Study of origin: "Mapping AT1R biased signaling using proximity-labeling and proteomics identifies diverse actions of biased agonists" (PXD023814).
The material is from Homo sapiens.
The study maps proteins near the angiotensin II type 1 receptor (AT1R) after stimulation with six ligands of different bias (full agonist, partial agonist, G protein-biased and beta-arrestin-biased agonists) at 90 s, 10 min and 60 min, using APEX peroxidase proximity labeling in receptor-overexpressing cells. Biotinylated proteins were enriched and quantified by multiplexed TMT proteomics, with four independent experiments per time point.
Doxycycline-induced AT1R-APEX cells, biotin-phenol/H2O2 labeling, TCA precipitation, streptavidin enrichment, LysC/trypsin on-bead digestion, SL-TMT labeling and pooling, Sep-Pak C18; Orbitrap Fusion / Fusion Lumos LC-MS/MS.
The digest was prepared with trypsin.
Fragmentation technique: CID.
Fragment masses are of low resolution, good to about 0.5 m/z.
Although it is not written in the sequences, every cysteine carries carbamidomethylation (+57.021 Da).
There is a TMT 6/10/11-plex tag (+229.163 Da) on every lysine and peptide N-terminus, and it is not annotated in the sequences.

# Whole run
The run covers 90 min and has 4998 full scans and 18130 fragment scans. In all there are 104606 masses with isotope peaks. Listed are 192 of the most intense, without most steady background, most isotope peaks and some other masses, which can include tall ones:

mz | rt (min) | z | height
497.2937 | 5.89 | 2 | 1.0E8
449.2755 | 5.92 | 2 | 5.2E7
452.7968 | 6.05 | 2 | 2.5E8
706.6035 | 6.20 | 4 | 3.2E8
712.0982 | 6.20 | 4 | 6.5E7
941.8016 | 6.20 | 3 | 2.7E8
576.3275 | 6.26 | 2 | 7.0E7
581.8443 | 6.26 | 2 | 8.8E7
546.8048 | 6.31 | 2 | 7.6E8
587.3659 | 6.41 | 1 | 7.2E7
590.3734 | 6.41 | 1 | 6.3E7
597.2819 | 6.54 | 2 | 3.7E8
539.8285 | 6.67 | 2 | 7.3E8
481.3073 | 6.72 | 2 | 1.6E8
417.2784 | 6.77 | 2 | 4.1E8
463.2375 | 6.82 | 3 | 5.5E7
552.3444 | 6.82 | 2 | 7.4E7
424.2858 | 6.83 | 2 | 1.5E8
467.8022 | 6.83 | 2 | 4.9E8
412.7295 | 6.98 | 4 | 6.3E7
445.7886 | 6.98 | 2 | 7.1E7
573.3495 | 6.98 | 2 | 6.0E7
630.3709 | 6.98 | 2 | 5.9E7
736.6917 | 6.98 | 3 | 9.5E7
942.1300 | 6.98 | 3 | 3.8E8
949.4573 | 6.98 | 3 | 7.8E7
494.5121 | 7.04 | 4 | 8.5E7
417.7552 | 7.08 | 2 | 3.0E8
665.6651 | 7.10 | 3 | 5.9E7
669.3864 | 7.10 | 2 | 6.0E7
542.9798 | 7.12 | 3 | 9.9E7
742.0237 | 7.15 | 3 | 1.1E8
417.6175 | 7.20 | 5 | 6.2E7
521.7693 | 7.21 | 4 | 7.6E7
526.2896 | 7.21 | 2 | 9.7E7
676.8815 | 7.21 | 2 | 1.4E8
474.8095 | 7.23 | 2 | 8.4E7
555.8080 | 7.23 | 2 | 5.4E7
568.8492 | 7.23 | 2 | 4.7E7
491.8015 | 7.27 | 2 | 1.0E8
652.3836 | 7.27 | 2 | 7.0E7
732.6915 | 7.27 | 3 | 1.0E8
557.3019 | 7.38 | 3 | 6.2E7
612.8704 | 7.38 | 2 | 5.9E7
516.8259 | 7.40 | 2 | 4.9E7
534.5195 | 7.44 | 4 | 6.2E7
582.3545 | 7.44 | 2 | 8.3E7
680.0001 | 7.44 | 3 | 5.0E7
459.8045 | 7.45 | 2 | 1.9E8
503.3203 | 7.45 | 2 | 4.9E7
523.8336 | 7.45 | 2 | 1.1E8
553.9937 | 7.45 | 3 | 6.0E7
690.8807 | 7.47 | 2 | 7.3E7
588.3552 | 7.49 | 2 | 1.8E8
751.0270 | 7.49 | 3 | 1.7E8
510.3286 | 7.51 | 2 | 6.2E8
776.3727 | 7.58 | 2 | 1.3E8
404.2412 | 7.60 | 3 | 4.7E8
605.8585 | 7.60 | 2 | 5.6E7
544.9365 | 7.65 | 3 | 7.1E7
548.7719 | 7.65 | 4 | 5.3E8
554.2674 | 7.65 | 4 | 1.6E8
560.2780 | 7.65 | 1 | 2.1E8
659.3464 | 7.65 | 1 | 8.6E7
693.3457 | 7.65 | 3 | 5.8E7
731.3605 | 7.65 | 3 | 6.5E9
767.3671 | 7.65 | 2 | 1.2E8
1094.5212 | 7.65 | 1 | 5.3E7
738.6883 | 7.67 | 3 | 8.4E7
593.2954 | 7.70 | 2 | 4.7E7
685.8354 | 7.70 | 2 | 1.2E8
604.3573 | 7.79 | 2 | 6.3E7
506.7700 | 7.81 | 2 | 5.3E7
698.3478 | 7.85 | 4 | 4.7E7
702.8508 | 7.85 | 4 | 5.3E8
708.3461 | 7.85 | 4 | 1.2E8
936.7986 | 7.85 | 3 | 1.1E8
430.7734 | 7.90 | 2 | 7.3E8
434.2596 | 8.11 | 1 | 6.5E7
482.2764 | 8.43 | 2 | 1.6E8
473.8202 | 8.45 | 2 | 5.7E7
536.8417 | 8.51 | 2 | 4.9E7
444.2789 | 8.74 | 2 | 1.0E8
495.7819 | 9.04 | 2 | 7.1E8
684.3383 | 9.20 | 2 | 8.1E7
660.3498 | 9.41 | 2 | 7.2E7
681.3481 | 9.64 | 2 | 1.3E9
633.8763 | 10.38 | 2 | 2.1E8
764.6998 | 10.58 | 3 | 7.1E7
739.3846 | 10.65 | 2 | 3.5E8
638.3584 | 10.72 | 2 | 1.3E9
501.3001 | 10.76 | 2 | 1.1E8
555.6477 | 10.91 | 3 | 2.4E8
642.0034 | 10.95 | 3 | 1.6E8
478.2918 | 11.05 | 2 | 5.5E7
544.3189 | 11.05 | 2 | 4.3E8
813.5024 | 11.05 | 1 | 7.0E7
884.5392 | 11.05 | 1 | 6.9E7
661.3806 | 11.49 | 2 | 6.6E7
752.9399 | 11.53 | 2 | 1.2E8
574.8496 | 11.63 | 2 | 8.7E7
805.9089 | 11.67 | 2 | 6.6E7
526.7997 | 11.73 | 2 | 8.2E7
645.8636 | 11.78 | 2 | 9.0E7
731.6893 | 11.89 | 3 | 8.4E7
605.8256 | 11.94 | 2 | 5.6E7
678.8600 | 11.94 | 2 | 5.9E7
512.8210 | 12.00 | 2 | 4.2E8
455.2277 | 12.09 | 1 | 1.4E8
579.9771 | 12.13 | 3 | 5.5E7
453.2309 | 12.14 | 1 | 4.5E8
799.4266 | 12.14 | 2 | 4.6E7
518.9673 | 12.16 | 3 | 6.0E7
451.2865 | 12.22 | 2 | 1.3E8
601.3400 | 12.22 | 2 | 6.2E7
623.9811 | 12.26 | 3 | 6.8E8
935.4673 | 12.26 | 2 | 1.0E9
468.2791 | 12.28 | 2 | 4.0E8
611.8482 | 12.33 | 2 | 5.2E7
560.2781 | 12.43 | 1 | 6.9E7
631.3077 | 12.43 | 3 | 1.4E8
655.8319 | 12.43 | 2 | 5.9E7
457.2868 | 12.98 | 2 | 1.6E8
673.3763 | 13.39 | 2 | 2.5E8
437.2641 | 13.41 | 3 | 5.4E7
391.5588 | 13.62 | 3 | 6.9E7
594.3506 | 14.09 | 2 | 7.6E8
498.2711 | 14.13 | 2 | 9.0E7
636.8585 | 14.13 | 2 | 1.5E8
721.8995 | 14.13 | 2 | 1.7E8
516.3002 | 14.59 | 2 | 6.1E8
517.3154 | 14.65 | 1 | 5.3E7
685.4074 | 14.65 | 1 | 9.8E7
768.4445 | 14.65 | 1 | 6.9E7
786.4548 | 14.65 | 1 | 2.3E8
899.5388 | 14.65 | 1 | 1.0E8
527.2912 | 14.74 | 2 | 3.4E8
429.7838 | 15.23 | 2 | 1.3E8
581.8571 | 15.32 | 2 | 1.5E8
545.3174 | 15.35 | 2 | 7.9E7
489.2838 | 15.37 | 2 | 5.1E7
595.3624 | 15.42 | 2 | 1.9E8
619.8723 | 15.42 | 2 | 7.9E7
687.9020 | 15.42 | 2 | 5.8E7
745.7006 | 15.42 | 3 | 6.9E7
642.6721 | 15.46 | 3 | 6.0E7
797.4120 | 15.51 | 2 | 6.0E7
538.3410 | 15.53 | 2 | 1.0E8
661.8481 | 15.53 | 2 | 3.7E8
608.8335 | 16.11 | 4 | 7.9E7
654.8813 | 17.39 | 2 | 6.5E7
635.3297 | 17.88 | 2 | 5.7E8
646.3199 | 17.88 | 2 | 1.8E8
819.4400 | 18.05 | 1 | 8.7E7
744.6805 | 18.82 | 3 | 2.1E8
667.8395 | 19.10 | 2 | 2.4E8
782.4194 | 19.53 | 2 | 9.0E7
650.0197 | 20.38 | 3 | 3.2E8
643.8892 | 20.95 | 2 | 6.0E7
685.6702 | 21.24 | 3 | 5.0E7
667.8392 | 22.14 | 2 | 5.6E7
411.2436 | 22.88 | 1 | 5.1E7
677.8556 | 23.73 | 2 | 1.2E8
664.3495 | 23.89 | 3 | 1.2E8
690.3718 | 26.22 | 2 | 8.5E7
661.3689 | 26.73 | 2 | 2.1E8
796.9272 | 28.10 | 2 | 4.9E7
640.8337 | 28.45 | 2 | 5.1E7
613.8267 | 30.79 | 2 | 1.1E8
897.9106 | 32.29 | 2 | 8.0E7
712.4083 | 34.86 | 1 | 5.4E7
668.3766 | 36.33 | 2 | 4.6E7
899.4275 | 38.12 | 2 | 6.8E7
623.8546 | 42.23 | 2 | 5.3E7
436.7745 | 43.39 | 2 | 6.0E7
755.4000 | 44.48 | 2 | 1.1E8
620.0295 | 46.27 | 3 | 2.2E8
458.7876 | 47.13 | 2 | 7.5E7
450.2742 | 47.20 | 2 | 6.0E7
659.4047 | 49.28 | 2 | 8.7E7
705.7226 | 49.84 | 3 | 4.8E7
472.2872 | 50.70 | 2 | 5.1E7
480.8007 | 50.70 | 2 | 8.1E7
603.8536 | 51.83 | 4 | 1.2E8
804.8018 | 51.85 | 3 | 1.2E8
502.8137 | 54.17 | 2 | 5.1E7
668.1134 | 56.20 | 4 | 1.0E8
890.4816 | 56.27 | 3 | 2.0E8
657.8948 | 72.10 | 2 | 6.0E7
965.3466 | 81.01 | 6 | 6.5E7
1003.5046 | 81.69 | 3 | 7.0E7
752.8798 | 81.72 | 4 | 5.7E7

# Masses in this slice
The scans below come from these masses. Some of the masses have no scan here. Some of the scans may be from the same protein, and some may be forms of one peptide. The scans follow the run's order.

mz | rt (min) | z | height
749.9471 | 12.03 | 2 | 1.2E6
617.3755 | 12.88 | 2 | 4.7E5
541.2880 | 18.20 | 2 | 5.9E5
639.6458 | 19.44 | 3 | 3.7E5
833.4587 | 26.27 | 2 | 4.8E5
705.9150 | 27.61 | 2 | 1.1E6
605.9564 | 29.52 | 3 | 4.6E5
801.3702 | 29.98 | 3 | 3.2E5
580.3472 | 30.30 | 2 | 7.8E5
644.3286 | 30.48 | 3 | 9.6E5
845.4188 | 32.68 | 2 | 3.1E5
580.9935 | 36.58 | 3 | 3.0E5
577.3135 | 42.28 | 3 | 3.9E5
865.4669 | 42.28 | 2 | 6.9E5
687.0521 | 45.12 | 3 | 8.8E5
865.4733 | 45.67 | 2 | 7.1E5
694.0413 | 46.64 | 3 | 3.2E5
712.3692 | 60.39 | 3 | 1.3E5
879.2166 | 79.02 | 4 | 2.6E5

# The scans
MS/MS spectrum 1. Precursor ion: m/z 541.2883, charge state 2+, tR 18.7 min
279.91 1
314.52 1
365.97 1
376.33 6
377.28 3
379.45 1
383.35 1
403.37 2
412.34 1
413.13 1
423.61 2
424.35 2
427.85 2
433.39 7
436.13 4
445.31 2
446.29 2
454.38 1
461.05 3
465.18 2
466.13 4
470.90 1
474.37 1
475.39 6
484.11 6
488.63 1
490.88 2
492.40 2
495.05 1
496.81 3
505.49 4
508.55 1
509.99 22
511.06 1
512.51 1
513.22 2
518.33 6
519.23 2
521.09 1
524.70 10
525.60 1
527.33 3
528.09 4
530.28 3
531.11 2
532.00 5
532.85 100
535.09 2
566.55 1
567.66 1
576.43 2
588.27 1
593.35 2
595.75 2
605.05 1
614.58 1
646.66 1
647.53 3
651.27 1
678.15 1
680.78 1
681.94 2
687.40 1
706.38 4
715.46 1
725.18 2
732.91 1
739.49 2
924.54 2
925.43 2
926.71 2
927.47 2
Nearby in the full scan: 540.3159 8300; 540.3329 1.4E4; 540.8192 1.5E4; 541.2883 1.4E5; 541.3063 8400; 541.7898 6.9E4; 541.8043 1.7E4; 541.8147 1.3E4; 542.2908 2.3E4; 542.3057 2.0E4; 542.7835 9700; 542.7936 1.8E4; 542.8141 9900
Peak identities: no ion series assigned
Top hit: none found

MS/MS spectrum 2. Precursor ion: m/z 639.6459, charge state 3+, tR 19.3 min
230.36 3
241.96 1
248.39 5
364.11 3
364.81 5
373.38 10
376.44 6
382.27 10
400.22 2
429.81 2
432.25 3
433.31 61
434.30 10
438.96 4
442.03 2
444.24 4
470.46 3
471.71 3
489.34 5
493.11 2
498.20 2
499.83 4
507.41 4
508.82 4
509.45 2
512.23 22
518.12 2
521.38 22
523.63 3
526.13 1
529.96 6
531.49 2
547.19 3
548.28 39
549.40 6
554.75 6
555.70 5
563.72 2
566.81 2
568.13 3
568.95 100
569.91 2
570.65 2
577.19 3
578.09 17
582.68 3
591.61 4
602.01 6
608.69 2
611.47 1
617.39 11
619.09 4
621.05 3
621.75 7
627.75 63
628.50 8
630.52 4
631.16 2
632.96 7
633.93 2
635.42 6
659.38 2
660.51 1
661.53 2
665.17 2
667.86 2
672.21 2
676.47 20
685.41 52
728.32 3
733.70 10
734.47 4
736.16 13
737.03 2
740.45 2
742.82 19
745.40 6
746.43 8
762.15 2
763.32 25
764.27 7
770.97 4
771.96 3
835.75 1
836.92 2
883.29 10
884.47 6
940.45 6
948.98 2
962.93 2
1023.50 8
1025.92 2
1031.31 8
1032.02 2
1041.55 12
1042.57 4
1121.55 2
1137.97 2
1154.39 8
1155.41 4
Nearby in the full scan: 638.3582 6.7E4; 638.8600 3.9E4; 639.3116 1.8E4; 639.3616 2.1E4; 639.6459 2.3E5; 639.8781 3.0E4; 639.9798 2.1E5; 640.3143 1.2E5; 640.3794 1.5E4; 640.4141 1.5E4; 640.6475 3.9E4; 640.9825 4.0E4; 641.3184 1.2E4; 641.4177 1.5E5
Peak identities: 382.27 [y5++], 433.31 [y2], 434.30 [y2 isotope], 489.34 [y7++], 512.23 [b7-H2O++], 521.38 [b7++], 548.28 [y3], 549.40 [y3 isotope], 568.95 [b8-H2O++], 578.09 [b8++], 617.39 [y4-H2O], 635.42 [y4], 676.47 [b10-H2O++], 685.41 [b10++], 733.70 [b11-H2O++], 736.16 [b4], 737.03 [b4 isotope], 742.82 [b11++], 763.32 [y5], 883.29 [b5], 884.47 [b5 isotope], 940.45 [b6], 1023.50 [b7-H2O], 1041.55 [b7], 1042.57 [b7 isotope], 1154.39 [b8], 1155.41 [b8 isotope]
Top hit: CDCAFGTLQSDGK
Match probability: 99%

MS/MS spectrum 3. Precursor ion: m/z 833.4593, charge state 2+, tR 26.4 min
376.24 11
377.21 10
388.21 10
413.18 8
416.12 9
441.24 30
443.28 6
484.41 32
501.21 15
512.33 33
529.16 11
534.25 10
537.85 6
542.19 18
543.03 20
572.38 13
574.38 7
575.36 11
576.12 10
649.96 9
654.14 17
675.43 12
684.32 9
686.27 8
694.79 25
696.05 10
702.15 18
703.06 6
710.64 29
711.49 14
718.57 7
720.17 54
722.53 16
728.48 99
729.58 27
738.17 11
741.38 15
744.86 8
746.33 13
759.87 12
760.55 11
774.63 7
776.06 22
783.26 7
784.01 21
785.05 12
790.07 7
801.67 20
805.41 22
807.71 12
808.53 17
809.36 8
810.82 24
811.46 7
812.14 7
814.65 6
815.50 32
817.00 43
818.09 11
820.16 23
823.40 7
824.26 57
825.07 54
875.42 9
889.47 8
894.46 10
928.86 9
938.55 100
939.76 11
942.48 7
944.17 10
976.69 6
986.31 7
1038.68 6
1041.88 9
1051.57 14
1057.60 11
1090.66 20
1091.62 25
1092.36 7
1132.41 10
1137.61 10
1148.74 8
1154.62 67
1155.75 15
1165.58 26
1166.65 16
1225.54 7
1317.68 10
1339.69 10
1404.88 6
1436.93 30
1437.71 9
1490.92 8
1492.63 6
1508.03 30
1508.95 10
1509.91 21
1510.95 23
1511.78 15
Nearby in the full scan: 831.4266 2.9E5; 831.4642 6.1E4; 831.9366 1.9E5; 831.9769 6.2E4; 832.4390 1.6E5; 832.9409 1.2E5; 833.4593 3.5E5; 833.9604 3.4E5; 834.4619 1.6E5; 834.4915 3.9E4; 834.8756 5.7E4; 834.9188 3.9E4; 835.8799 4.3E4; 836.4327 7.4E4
Peak identities: 441.24 [b2], 484.41 [a3], 501.21 [y5], 512.33 [b3], 722.53 [b5], 728.48 [y7], 729.58 [y7 isotope], 805.41 [b6-H2O], 823.40 [b6], 824.26 [parent-H2O++], 938.55 [b7], 1051.57 [b8], 1057.60 [y10], 1137.61 [y11-NH3 or a9], 1148.74 [b9-NH3], 1154.62 [y11], 1155.75 [y11 isotope], 1165.58 [b9], 1166.65 [b9 isotope], 1225.54 [y12], 1339.69 [y13], 1404.88 [b12]
Top hit: PNAPLTDLNPAASR
Match probability: 99%

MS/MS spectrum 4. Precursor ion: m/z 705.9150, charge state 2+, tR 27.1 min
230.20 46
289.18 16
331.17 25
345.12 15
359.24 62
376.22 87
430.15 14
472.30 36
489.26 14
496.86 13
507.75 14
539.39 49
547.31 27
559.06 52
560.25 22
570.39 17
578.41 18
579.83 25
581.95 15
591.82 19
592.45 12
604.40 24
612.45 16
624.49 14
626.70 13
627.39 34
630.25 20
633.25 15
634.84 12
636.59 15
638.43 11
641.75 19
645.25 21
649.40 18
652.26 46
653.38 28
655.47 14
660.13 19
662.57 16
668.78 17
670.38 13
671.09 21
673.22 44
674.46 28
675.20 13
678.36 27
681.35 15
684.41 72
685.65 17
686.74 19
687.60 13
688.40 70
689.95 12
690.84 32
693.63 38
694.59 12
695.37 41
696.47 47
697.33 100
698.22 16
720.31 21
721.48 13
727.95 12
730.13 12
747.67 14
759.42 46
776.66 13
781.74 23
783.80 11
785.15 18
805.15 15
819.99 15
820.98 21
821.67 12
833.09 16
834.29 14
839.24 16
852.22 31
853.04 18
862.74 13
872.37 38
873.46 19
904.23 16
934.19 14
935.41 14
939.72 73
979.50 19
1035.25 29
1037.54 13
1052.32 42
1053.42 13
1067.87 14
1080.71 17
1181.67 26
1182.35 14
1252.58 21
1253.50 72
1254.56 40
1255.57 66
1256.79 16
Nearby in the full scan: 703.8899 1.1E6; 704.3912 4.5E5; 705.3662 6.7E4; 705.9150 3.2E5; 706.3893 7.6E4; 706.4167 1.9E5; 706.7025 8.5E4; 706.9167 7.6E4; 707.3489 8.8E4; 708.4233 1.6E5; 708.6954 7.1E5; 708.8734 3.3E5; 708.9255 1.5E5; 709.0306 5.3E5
Peak identities: 331.17 [a1], 359.24 [b1], 376.22 [y1], 472.30 [b2], 539.39 [y2], 559.06 [b3], 560.25 [b3 isotope], 630.25 [b4], 652.26 [y3], 696.47 [parent-H2O++], 759.42 [b5], 852.22 [y5], 853.04 [y5 isotope], 872.37 [b6], 873.46 [b6 isotope], 939.72 [y6], 1052.32 [y7], 1053.42 [y7 isotope]
Top hit: EISAELYK
Match probability: 99%

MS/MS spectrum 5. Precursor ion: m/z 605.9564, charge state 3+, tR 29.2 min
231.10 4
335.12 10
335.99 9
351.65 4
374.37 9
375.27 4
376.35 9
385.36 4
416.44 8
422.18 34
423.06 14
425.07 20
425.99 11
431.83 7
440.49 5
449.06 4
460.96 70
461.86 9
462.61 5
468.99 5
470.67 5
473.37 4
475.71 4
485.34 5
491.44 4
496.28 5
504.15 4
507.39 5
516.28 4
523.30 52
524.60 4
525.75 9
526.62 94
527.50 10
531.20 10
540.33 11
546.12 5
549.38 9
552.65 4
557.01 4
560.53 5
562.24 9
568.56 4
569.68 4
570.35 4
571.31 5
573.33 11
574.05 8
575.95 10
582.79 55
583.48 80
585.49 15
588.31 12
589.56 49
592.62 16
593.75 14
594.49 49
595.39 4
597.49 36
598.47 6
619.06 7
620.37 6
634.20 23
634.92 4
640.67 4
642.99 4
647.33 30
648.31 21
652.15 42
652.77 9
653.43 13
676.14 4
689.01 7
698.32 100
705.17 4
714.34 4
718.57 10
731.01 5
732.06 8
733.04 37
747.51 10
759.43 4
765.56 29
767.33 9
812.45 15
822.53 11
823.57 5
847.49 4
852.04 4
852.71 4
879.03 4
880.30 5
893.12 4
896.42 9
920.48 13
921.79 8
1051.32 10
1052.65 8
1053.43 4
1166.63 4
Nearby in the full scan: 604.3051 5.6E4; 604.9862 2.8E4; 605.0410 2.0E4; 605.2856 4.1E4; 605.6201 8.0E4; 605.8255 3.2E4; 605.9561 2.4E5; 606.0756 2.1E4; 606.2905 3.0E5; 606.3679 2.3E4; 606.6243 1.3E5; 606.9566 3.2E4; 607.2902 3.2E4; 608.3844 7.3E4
Peak identities: 335.12 [y2], 422.18 [y3], 460.96 [b7++], 523.30 [y4], 526.62 [b8++], 574.05 [b9-H2O++], 582.79 [b9++], 634.20 [y5-H2O], 647.33 [b10++], 652.15 [y5], 698.32 [b11++], 765.56 [y6], 812.45 [b13-H2O++], 896.42 [y7], 920.48 [b7], 1051.32 [b8]
Top hit: NAGFTEAMLETSCR
Match probability: 99%

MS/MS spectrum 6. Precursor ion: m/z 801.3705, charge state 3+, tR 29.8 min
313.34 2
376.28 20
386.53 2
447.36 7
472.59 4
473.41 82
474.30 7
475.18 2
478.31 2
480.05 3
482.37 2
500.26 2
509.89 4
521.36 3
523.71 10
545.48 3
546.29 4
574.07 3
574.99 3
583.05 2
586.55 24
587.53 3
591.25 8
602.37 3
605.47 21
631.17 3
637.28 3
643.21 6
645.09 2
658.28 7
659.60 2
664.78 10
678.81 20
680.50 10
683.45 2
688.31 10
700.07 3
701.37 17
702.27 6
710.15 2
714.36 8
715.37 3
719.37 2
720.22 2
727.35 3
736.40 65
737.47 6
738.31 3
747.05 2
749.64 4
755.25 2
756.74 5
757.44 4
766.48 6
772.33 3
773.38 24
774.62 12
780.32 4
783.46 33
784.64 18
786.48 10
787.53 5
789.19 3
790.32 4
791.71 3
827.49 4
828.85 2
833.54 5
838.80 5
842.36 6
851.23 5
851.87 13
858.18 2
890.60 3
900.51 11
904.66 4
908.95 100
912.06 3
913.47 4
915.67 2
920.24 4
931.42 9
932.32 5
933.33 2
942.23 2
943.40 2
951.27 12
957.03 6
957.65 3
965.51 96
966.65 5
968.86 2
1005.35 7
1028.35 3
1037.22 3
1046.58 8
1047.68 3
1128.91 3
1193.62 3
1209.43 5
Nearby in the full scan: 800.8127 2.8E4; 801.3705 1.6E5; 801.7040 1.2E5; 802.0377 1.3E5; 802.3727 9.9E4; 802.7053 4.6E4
Peak identities: 376.28 [y1], 473.41 [y2], 474.30 [y2 isotope], 521.36 [b2], 523.71 [b7++ or y7++], 586.55 [y3], 587.53 [y3 isotope], 605.47 [b8++], 658.28 [b3], 678.81 [b9++ or y9++], 701.37 [y4], 702.27 [y4 isotope], 736.40 [b10++], 772.33 [b5], 908.95 [b13++], 931.42 [y6], 932.32 [y6 isotope], 965.51 [b14++], 1046.58 [y7], 1047.68 [y7 isotope], 1193.62 [y8], 1209.43 [b8]
Top hit: CMHGGNCYFDETDLPK
Match probability: 99%

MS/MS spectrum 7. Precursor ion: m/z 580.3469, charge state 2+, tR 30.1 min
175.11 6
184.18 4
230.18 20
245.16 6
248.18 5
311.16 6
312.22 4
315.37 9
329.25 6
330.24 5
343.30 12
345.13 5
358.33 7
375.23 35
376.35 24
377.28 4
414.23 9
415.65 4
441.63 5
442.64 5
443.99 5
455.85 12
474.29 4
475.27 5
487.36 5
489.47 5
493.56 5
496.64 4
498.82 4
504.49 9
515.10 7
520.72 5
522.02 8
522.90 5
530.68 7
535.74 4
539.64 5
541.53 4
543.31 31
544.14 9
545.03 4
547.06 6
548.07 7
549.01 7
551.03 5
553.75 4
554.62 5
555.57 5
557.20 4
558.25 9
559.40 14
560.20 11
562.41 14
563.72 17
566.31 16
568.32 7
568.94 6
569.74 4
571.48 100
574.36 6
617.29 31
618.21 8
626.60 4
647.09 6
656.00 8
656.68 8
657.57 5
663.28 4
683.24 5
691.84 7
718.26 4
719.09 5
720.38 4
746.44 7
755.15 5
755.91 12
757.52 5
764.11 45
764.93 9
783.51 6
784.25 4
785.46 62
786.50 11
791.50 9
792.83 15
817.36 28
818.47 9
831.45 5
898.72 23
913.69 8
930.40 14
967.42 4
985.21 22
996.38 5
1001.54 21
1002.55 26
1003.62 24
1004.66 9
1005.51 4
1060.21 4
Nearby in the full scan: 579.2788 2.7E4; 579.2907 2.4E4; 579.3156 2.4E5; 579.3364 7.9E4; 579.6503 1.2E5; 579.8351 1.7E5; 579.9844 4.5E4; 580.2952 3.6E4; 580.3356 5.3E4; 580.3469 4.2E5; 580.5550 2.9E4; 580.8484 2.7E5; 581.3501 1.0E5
Peak identities: 175.11 [y1], 245.16 [y2-NH3], 315.37 [a1], 343.30 [b1], 375.23 [y3], 414.23 [b2], 504.49 [y4], 543.31 [b3], 544.14 [b3 isotope], 571.48 [parent-H2O++], 617.29 [y5], 618.21 [y5 isotope], 746.44 [y6], 785.46 [b5], 786.50 [b5 isotope], 817.36 [y7], 818.47 [y7 isotope], 898.72 [b6]
Top hit: LAELELSR
Match probability: 99%

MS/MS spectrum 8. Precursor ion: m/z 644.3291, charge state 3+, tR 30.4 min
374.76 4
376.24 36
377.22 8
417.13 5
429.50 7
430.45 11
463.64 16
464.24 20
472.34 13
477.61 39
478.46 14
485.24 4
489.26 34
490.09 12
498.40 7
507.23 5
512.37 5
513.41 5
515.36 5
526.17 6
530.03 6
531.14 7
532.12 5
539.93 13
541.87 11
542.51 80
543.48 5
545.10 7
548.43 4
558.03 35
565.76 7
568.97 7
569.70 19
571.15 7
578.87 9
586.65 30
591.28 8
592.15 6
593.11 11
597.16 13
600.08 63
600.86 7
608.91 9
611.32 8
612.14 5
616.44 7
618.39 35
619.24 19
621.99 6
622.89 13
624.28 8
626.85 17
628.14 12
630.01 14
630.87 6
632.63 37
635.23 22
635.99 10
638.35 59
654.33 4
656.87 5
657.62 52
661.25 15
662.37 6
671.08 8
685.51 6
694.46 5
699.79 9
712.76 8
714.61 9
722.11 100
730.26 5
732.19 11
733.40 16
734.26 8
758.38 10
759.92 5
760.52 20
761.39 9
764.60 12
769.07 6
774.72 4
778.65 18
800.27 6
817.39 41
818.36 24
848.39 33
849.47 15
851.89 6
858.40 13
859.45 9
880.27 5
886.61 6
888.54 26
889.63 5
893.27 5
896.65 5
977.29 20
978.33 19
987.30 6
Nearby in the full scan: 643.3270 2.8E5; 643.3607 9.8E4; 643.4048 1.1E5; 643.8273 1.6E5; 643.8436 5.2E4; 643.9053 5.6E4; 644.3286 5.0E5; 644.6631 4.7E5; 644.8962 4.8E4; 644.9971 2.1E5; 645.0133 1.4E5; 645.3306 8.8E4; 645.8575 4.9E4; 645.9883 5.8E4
Peak identities: 376.24 [y1], 377.22 [y1 isotope], 472.34 [y2-NH3], 477.61 [b6++], 489.26 [y2 or y6++], 542.51 [b7++], 558.03 [y7++], 586.65 [y8++], 600.08 [b8++], 618.39 [y3], 638.35 [parent-H2O+++], 657.62 [b9++], 661.25 [b3], 662.37 [b3 isotope], 722.11 [b10++], 733.40 [y4], 734.26 [y4 isotope], 758.38 [y11++], 817.39 [b5], 818.36 [b5 isotope], 848.39 [y5], 849.47 [y5 isotope]
Top hit: WMNVGHEDDELK
Match probability: 99%

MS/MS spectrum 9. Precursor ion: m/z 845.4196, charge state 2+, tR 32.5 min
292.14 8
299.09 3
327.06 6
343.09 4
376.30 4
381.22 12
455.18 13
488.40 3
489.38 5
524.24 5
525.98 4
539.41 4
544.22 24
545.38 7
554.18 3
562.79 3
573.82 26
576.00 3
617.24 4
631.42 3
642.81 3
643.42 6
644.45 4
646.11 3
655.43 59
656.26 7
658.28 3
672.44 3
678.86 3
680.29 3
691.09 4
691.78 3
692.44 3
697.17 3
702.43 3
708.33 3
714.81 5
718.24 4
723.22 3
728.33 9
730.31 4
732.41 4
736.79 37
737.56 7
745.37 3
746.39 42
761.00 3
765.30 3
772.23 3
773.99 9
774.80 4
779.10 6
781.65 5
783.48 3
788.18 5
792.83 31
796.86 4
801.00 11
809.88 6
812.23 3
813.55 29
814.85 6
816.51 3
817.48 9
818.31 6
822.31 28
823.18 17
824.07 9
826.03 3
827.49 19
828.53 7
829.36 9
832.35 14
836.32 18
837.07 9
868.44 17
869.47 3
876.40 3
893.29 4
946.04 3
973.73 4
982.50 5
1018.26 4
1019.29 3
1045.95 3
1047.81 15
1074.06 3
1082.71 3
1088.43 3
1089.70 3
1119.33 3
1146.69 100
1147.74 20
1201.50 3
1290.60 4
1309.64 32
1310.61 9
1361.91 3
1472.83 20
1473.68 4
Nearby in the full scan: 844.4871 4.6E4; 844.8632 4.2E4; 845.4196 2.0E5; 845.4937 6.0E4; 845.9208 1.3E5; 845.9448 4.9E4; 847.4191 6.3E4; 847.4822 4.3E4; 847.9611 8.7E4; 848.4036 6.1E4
Peak identities: 381.22 [y3], 544.22 [y4], 545.38 [y4 isotope], 643.42 [y5], 708.33 [b4], 822.31 [b5], 823.18 [b5 isotope], 836.32 [parent-H2O++], 868.44 [y7], 869.47 [y7 isotope], 982.50 [y8], 1146.69 [b8], 1147.74 [b8 isotope], 1309.64 [b9], 1310.61 [b9 isotope], 1472.83 [b10], 1473.68 [b10 isotope]
Top hit: FTETNPQVYYQA
Match probability: 99%

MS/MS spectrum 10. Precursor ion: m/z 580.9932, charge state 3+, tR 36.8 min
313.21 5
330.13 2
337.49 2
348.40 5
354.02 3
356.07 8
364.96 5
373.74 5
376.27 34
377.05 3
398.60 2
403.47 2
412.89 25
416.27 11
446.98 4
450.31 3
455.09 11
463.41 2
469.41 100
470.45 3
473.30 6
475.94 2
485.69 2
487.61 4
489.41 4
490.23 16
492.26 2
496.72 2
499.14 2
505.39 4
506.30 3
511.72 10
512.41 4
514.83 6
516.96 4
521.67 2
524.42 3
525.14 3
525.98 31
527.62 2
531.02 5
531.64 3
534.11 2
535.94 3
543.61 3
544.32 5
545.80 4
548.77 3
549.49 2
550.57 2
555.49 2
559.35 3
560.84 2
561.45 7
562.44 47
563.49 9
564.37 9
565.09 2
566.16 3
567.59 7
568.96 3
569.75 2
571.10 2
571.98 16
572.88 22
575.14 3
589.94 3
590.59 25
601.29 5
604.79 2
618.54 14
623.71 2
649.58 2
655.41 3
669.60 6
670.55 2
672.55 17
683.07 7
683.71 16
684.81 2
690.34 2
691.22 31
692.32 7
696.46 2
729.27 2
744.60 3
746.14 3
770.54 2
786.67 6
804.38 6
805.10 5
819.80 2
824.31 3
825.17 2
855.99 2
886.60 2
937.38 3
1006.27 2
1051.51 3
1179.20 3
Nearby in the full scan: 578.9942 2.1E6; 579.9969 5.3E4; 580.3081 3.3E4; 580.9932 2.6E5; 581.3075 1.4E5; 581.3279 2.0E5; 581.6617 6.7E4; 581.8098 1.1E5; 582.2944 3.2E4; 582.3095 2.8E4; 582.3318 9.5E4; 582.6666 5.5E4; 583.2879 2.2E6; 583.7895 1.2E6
Peak identities: 376.27 [y1], 412.89 [b5++], 469.41 [b6++], 525.98 [b7++], 562.44 [y2], 563.49 [y2 isotope], 590.59 [b8++], 683.71 [b9++ or y9-H2O++], 691.22 [y3], 804.38 [y4], 824.31 [b5], 825.17 [b5 isotope], 937.38 [b6]
Top hit: QHAEELLEWK
Match probability: 99%

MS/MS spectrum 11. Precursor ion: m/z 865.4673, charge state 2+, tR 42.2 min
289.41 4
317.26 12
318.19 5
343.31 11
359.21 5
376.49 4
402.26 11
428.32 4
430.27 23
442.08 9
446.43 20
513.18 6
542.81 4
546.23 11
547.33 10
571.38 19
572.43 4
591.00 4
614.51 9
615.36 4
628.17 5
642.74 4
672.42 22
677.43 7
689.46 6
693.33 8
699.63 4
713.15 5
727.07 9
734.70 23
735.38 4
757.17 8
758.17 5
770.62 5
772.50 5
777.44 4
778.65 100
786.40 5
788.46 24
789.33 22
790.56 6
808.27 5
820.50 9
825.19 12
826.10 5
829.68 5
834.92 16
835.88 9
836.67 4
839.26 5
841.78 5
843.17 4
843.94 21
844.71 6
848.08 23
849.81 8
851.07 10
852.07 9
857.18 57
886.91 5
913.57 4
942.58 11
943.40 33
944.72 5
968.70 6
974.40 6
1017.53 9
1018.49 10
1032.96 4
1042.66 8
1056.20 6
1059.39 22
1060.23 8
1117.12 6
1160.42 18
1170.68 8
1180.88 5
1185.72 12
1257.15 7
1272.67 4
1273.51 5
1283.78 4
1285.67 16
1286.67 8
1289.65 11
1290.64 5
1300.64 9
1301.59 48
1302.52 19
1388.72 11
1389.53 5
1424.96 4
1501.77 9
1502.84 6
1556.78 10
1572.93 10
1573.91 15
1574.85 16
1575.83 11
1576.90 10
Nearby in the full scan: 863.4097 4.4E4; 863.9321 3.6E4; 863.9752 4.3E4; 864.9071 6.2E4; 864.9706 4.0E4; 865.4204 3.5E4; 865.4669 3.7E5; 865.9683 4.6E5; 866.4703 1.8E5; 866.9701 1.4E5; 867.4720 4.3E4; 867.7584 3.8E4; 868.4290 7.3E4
Peak identities: 317.26 [b1], 402.26 [a2], 430.27 [b2], 546.23 [y5], 614.51 [b4], 615.36 [b4 isotope], 788.46 [y7], 942.58 [b7], 1017.53 [y9], 1300.64 [y12]
Top hit: SLPSVNDIEASVNR
Match probability: 90%

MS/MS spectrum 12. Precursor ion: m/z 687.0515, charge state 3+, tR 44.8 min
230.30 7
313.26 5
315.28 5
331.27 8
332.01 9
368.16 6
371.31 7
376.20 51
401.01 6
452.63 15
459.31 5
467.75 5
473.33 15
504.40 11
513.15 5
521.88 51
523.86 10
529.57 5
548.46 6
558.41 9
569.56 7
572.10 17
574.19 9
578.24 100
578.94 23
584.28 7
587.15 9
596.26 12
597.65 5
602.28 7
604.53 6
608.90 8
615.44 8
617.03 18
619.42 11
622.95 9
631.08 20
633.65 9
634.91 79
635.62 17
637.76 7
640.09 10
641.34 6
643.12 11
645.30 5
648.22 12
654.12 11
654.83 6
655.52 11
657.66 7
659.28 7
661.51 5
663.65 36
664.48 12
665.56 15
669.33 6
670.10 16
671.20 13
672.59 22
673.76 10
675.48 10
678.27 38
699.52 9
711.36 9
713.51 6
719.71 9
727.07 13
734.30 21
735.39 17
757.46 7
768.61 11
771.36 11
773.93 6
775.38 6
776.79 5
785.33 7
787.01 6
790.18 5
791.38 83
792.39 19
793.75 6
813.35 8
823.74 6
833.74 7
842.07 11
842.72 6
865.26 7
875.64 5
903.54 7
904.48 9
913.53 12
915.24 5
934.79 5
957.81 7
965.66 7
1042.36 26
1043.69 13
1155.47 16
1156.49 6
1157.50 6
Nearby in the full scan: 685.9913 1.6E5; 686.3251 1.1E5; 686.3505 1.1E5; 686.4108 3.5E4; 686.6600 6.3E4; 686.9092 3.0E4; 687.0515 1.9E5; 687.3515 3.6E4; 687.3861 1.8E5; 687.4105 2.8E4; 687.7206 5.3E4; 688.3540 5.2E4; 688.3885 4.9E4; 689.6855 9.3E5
Peak identities: 376.20 [y1], 452.63 [y6++], 504.40 [y2], 521.88 [b7++], 574.19 [y8++], 578.24 [b8++], 584.28 [b3], 619.42 [y3], 634.91 [b9++], 637.76 [y9++], 663.65 [b10++], 734.30 [y4], 785.33 [b5], 791.38 [y5], 792.39 [y5 isotope], 904.48 [y6], 913.53 [b6], 1042.36 [b7], 1155.47 [b8], 1156.49 [b8 isotope]
Top hit: IQLSNQELLGDDQK
Match probability: 99%

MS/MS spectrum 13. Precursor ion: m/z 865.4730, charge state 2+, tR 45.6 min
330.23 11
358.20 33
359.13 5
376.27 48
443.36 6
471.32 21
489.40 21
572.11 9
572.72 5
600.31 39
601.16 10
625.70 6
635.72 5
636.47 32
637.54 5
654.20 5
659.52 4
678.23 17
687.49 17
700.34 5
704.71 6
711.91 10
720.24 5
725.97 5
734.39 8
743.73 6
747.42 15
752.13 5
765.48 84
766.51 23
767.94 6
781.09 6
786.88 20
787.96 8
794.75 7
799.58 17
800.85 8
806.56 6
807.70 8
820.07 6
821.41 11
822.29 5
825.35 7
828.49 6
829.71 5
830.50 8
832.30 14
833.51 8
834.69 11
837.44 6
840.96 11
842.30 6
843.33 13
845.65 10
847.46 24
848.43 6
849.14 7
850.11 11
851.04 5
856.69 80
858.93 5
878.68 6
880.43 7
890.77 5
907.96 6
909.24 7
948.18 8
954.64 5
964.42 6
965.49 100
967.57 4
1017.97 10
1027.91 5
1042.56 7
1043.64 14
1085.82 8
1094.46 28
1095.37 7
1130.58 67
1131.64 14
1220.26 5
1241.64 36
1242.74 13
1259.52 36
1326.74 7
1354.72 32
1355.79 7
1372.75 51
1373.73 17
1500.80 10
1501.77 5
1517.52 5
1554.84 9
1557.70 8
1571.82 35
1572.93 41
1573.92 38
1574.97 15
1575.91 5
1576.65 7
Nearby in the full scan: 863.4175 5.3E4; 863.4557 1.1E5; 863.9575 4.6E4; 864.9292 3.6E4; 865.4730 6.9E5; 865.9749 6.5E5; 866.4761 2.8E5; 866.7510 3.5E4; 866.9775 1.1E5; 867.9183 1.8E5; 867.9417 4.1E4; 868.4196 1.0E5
Peak identities: 330.23 [a1], 358.20 [b1], 359.13 [b1 isotope], 376.27 [y1], 443.36 [a2], 471.32 [b2], 489.40 [y2], 600.31 [b3], 601.16 [b3 isotope], 636.47 [y3], 637.54 [y3 isotope], 687.49 [b4], 747.42 [y4-H2O], 765.48 [y4], 766.51 [y4 isotope], 856.69 [parent-H2O++], 880.43 [y5], 965.49 [b6], 1043.64 [y6], 1094.46 [b7], 1095.37 [b7 isotope], 1130.58 [y7], 1131.64 [y7 isotope], 1241.64 [b8], 1242.74 [b8 isotope], 1259.52 [y8], 1354.72 [b9], 1372.75 [y9], 1373.73 [y9 isotope]
Top hit: QLESYDEFIK
Match probability: 99%

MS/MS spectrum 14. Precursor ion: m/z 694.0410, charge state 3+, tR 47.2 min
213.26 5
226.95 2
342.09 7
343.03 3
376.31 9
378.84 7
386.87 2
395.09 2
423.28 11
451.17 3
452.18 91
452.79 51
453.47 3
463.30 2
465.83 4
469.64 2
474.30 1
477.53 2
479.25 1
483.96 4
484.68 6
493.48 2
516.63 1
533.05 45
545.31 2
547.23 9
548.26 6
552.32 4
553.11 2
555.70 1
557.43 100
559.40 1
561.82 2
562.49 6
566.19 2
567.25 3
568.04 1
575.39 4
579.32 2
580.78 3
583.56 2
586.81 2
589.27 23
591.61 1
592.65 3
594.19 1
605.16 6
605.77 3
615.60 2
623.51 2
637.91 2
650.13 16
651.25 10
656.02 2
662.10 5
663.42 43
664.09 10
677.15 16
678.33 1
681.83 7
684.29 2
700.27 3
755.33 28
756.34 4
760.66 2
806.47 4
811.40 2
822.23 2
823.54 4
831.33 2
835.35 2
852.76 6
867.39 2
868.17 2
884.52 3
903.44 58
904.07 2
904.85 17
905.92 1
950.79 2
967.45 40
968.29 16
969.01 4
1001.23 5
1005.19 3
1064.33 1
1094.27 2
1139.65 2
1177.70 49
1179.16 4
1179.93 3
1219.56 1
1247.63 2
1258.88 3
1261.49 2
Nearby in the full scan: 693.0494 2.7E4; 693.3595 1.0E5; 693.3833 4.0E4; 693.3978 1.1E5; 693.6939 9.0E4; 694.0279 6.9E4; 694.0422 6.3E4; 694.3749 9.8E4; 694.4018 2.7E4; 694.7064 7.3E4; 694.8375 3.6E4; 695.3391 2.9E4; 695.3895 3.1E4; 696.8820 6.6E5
Peak identities: 376.31 [y1], 452.18 [y5++], 533.05 [b9++], 545.31 [y2-NH3], 552.32 [b4-H2O], 557.43 [y7++], 562.49 [y2], 589.27 [b10++], 663.42 [y9++], 677.15 [y3], 678.33 [y3 isotope], 755.33 [b6], 756.34 [b6 isotope], 806.47 [y4], 903.44 [y5], 967.45 [b8], 968.29 [b8 isotope], 1177.70 [b10]
Top hit: PTAANAPDPLPEDWK
Match probability: 99%

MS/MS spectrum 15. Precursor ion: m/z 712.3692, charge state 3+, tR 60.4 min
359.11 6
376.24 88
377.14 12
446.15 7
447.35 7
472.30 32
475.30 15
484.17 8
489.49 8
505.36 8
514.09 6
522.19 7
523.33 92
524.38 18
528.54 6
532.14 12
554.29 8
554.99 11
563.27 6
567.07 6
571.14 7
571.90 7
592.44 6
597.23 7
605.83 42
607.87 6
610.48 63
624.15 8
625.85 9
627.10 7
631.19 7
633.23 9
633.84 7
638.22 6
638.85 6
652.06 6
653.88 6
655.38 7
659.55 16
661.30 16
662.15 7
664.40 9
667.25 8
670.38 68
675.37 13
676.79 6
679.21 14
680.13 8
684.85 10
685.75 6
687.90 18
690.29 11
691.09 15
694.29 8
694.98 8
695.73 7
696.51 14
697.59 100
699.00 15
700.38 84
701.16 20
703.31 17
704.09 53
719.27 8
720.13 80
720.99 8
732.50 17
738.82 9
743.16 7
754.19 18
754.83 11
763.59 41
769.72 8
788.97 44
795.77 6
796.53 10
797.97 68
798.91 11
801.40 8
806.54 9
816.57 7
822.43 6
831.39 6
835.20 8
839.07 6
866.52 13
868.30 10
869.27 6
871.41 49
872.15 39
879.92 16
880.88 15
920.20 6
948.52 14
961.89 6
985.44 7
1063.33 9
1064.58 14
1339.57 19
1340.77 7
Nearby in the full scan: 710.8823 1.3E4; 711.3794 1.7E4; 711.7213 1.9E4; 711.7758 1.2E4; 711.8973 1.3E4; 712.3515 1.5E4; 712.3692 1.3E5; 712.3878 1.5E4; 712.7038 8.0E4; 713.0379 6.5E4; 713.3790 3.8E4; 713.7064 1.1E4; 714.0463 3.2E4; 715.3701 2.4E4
Peak identities: 376.24 [y1], 377.14 [y1 isotope], 472.30 [b2], 505.36 [y2-H2O], 523.33 [y2], 524.38 [y2 isotope], 532.14 [b7++], 592.44 [y3-H2O], 605.83 [b8++], 610.48 [y3], 661.30 [b9-H2O++], 670.38 [b9++], 697.59 [y4], 720.13 [b10++], 732.50 [b4], 763.59 [b11++], 796.53 [y5], 797.97 [b12-H2O++], 801.40 [b5-H2O], 871.41 [b13-H2O++], 948.52 [b6], 1063.33 [b7], 1339.57 [b9], 1340.77 [b9 isotope]
Top hit: EIPYSEDFEVSSFK
Match probability: 99%

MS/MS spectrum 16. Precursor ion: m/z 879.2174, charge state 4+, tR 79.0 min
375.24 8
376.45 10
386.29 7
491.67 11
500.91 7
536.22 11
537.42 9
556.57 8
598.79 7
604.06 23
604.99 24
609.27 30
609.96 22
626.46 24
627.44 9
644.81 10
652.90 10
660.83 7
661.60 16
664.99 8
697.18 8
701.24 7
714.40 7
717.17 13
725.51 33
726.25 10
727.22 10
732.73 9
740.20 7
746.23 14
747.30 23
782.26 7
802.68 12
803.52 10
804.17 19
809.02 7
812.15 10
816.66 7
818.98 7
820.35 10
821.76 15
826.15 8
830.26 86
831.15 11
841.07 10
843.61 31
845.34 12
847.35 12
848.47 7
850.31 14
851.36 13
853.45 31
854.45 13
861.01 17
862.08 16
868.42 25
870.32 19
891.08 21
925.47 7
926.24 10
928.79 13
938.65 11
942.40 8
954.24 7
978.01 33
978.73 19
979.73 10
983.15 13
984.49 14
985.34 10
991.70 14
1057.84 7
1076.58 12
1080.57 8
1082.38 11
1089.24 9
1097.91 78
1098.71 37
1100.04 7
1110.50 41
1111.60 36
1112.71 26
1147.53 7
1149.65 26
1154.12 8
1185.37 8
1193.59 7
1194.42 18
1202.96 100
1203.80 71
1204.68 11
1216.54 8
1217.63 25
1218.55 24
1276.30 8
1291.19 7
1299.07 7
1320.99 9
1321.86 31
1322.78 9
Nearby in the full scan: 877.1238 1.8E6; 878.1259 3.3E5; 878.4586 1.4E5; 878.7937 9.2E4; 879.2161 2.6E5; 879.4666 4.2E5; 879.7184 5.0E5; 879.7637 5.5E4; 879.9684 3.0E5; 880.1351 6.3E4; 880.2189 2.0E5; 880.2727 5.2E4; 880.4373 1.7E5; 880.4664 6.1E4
Peak identities: 375.24 [y3], 386.29 [a2], 626.46 [b4], 627.44 [b4 isotope], 652.90 [y12++], 725.51 [b5], 830.26 [y15++], 850.31 [y7], 853.45 [b6], 854.45 [b6 isotope], 928.79 [b15++], 984.49 [y18++], 1097.91 [y20++], 1110.50 [b8], 1111.60 [b8 isotope], 1154.12 [y21++], 1193.59 [y22-H2O++], 1202.96 [y22++], 1217.63 [y11], 1218.55 [y11 isotope], 1320.99 [b10]
Top hit: ALVLVQEQPLPEPVLPEQSPAAQDSCLEAR
Match probability: 90%

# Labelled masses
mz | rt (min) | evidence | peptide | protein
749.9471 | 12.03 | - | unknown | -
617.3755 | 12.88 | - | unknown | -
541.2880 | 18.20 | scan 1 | unknown | -
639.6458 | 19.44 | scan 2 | CDCAFGTLQSDGK | LRP2
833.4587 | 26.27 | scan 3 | PNAPLTDLNPAASR | CEP350
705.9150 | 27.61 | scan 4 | EISAELYK | CEP350
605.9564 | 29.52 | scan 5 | NAGFTEAMLETSCR | LMTK2
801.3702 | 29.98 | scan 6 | CMHGGNCYFDETDLPK | LRP2
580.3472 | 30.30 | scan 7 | LAELELSR | CEP350
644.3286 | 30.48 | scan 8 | WMNVGHEDDELK | MARK2
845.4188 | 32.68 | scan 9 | FTETNPQVYYQA | LRP2
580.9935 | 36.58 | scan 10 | QHAEELLEWK | CEP350
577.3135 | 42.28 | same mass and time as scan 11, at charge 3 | SLPSVNDIEASVNR | CEP350
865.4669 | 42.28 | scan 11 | SLPSVNDIEASVNR | CEP350
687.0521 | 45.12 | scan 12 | IQLSNQELLGDDQK | CEP350
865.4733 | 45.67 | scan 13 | QLESYDEFIK | CEP350
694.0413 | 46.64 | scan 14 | PTAANAPDPLPEDWK | LMTK2
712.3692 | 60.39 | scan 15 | EIPYSEDFEVSSFK | CEP350
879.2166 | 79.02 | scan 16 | ALVLVQEQPLPEPVLPEQSPAAQDSCLEAR | LMTK2

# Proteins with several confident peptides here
- Scans 2, 6 and 9: 3 peptides of Low-density lipoprotein receptor-related protein 2 (LRP2, P98164). These scans cover residues 630-641, 2368-2380 and 4383-4398 of its 4655 residues.
- Scans 3, 4, 7, 10, 11, 12, 13 and 15: 8 peptides of Centrosome-associated protein 350 (CEP350, Q5VT06). These scans cover residues 1292-1305, 1870-1879, 2093-2102, 2372-2385, 2387-2394, 2616-2629, 2781-2794 and 2854-2861 of its 3117 residues.
- Scans 5, 14 and 16: 3 peptides of Serine/threonine-protein kinase LMTK2 (LMTK2, Q8IWU2). These scans cover residues 751-764, 1127-1156 and 1336-1350 of its 1503 residues.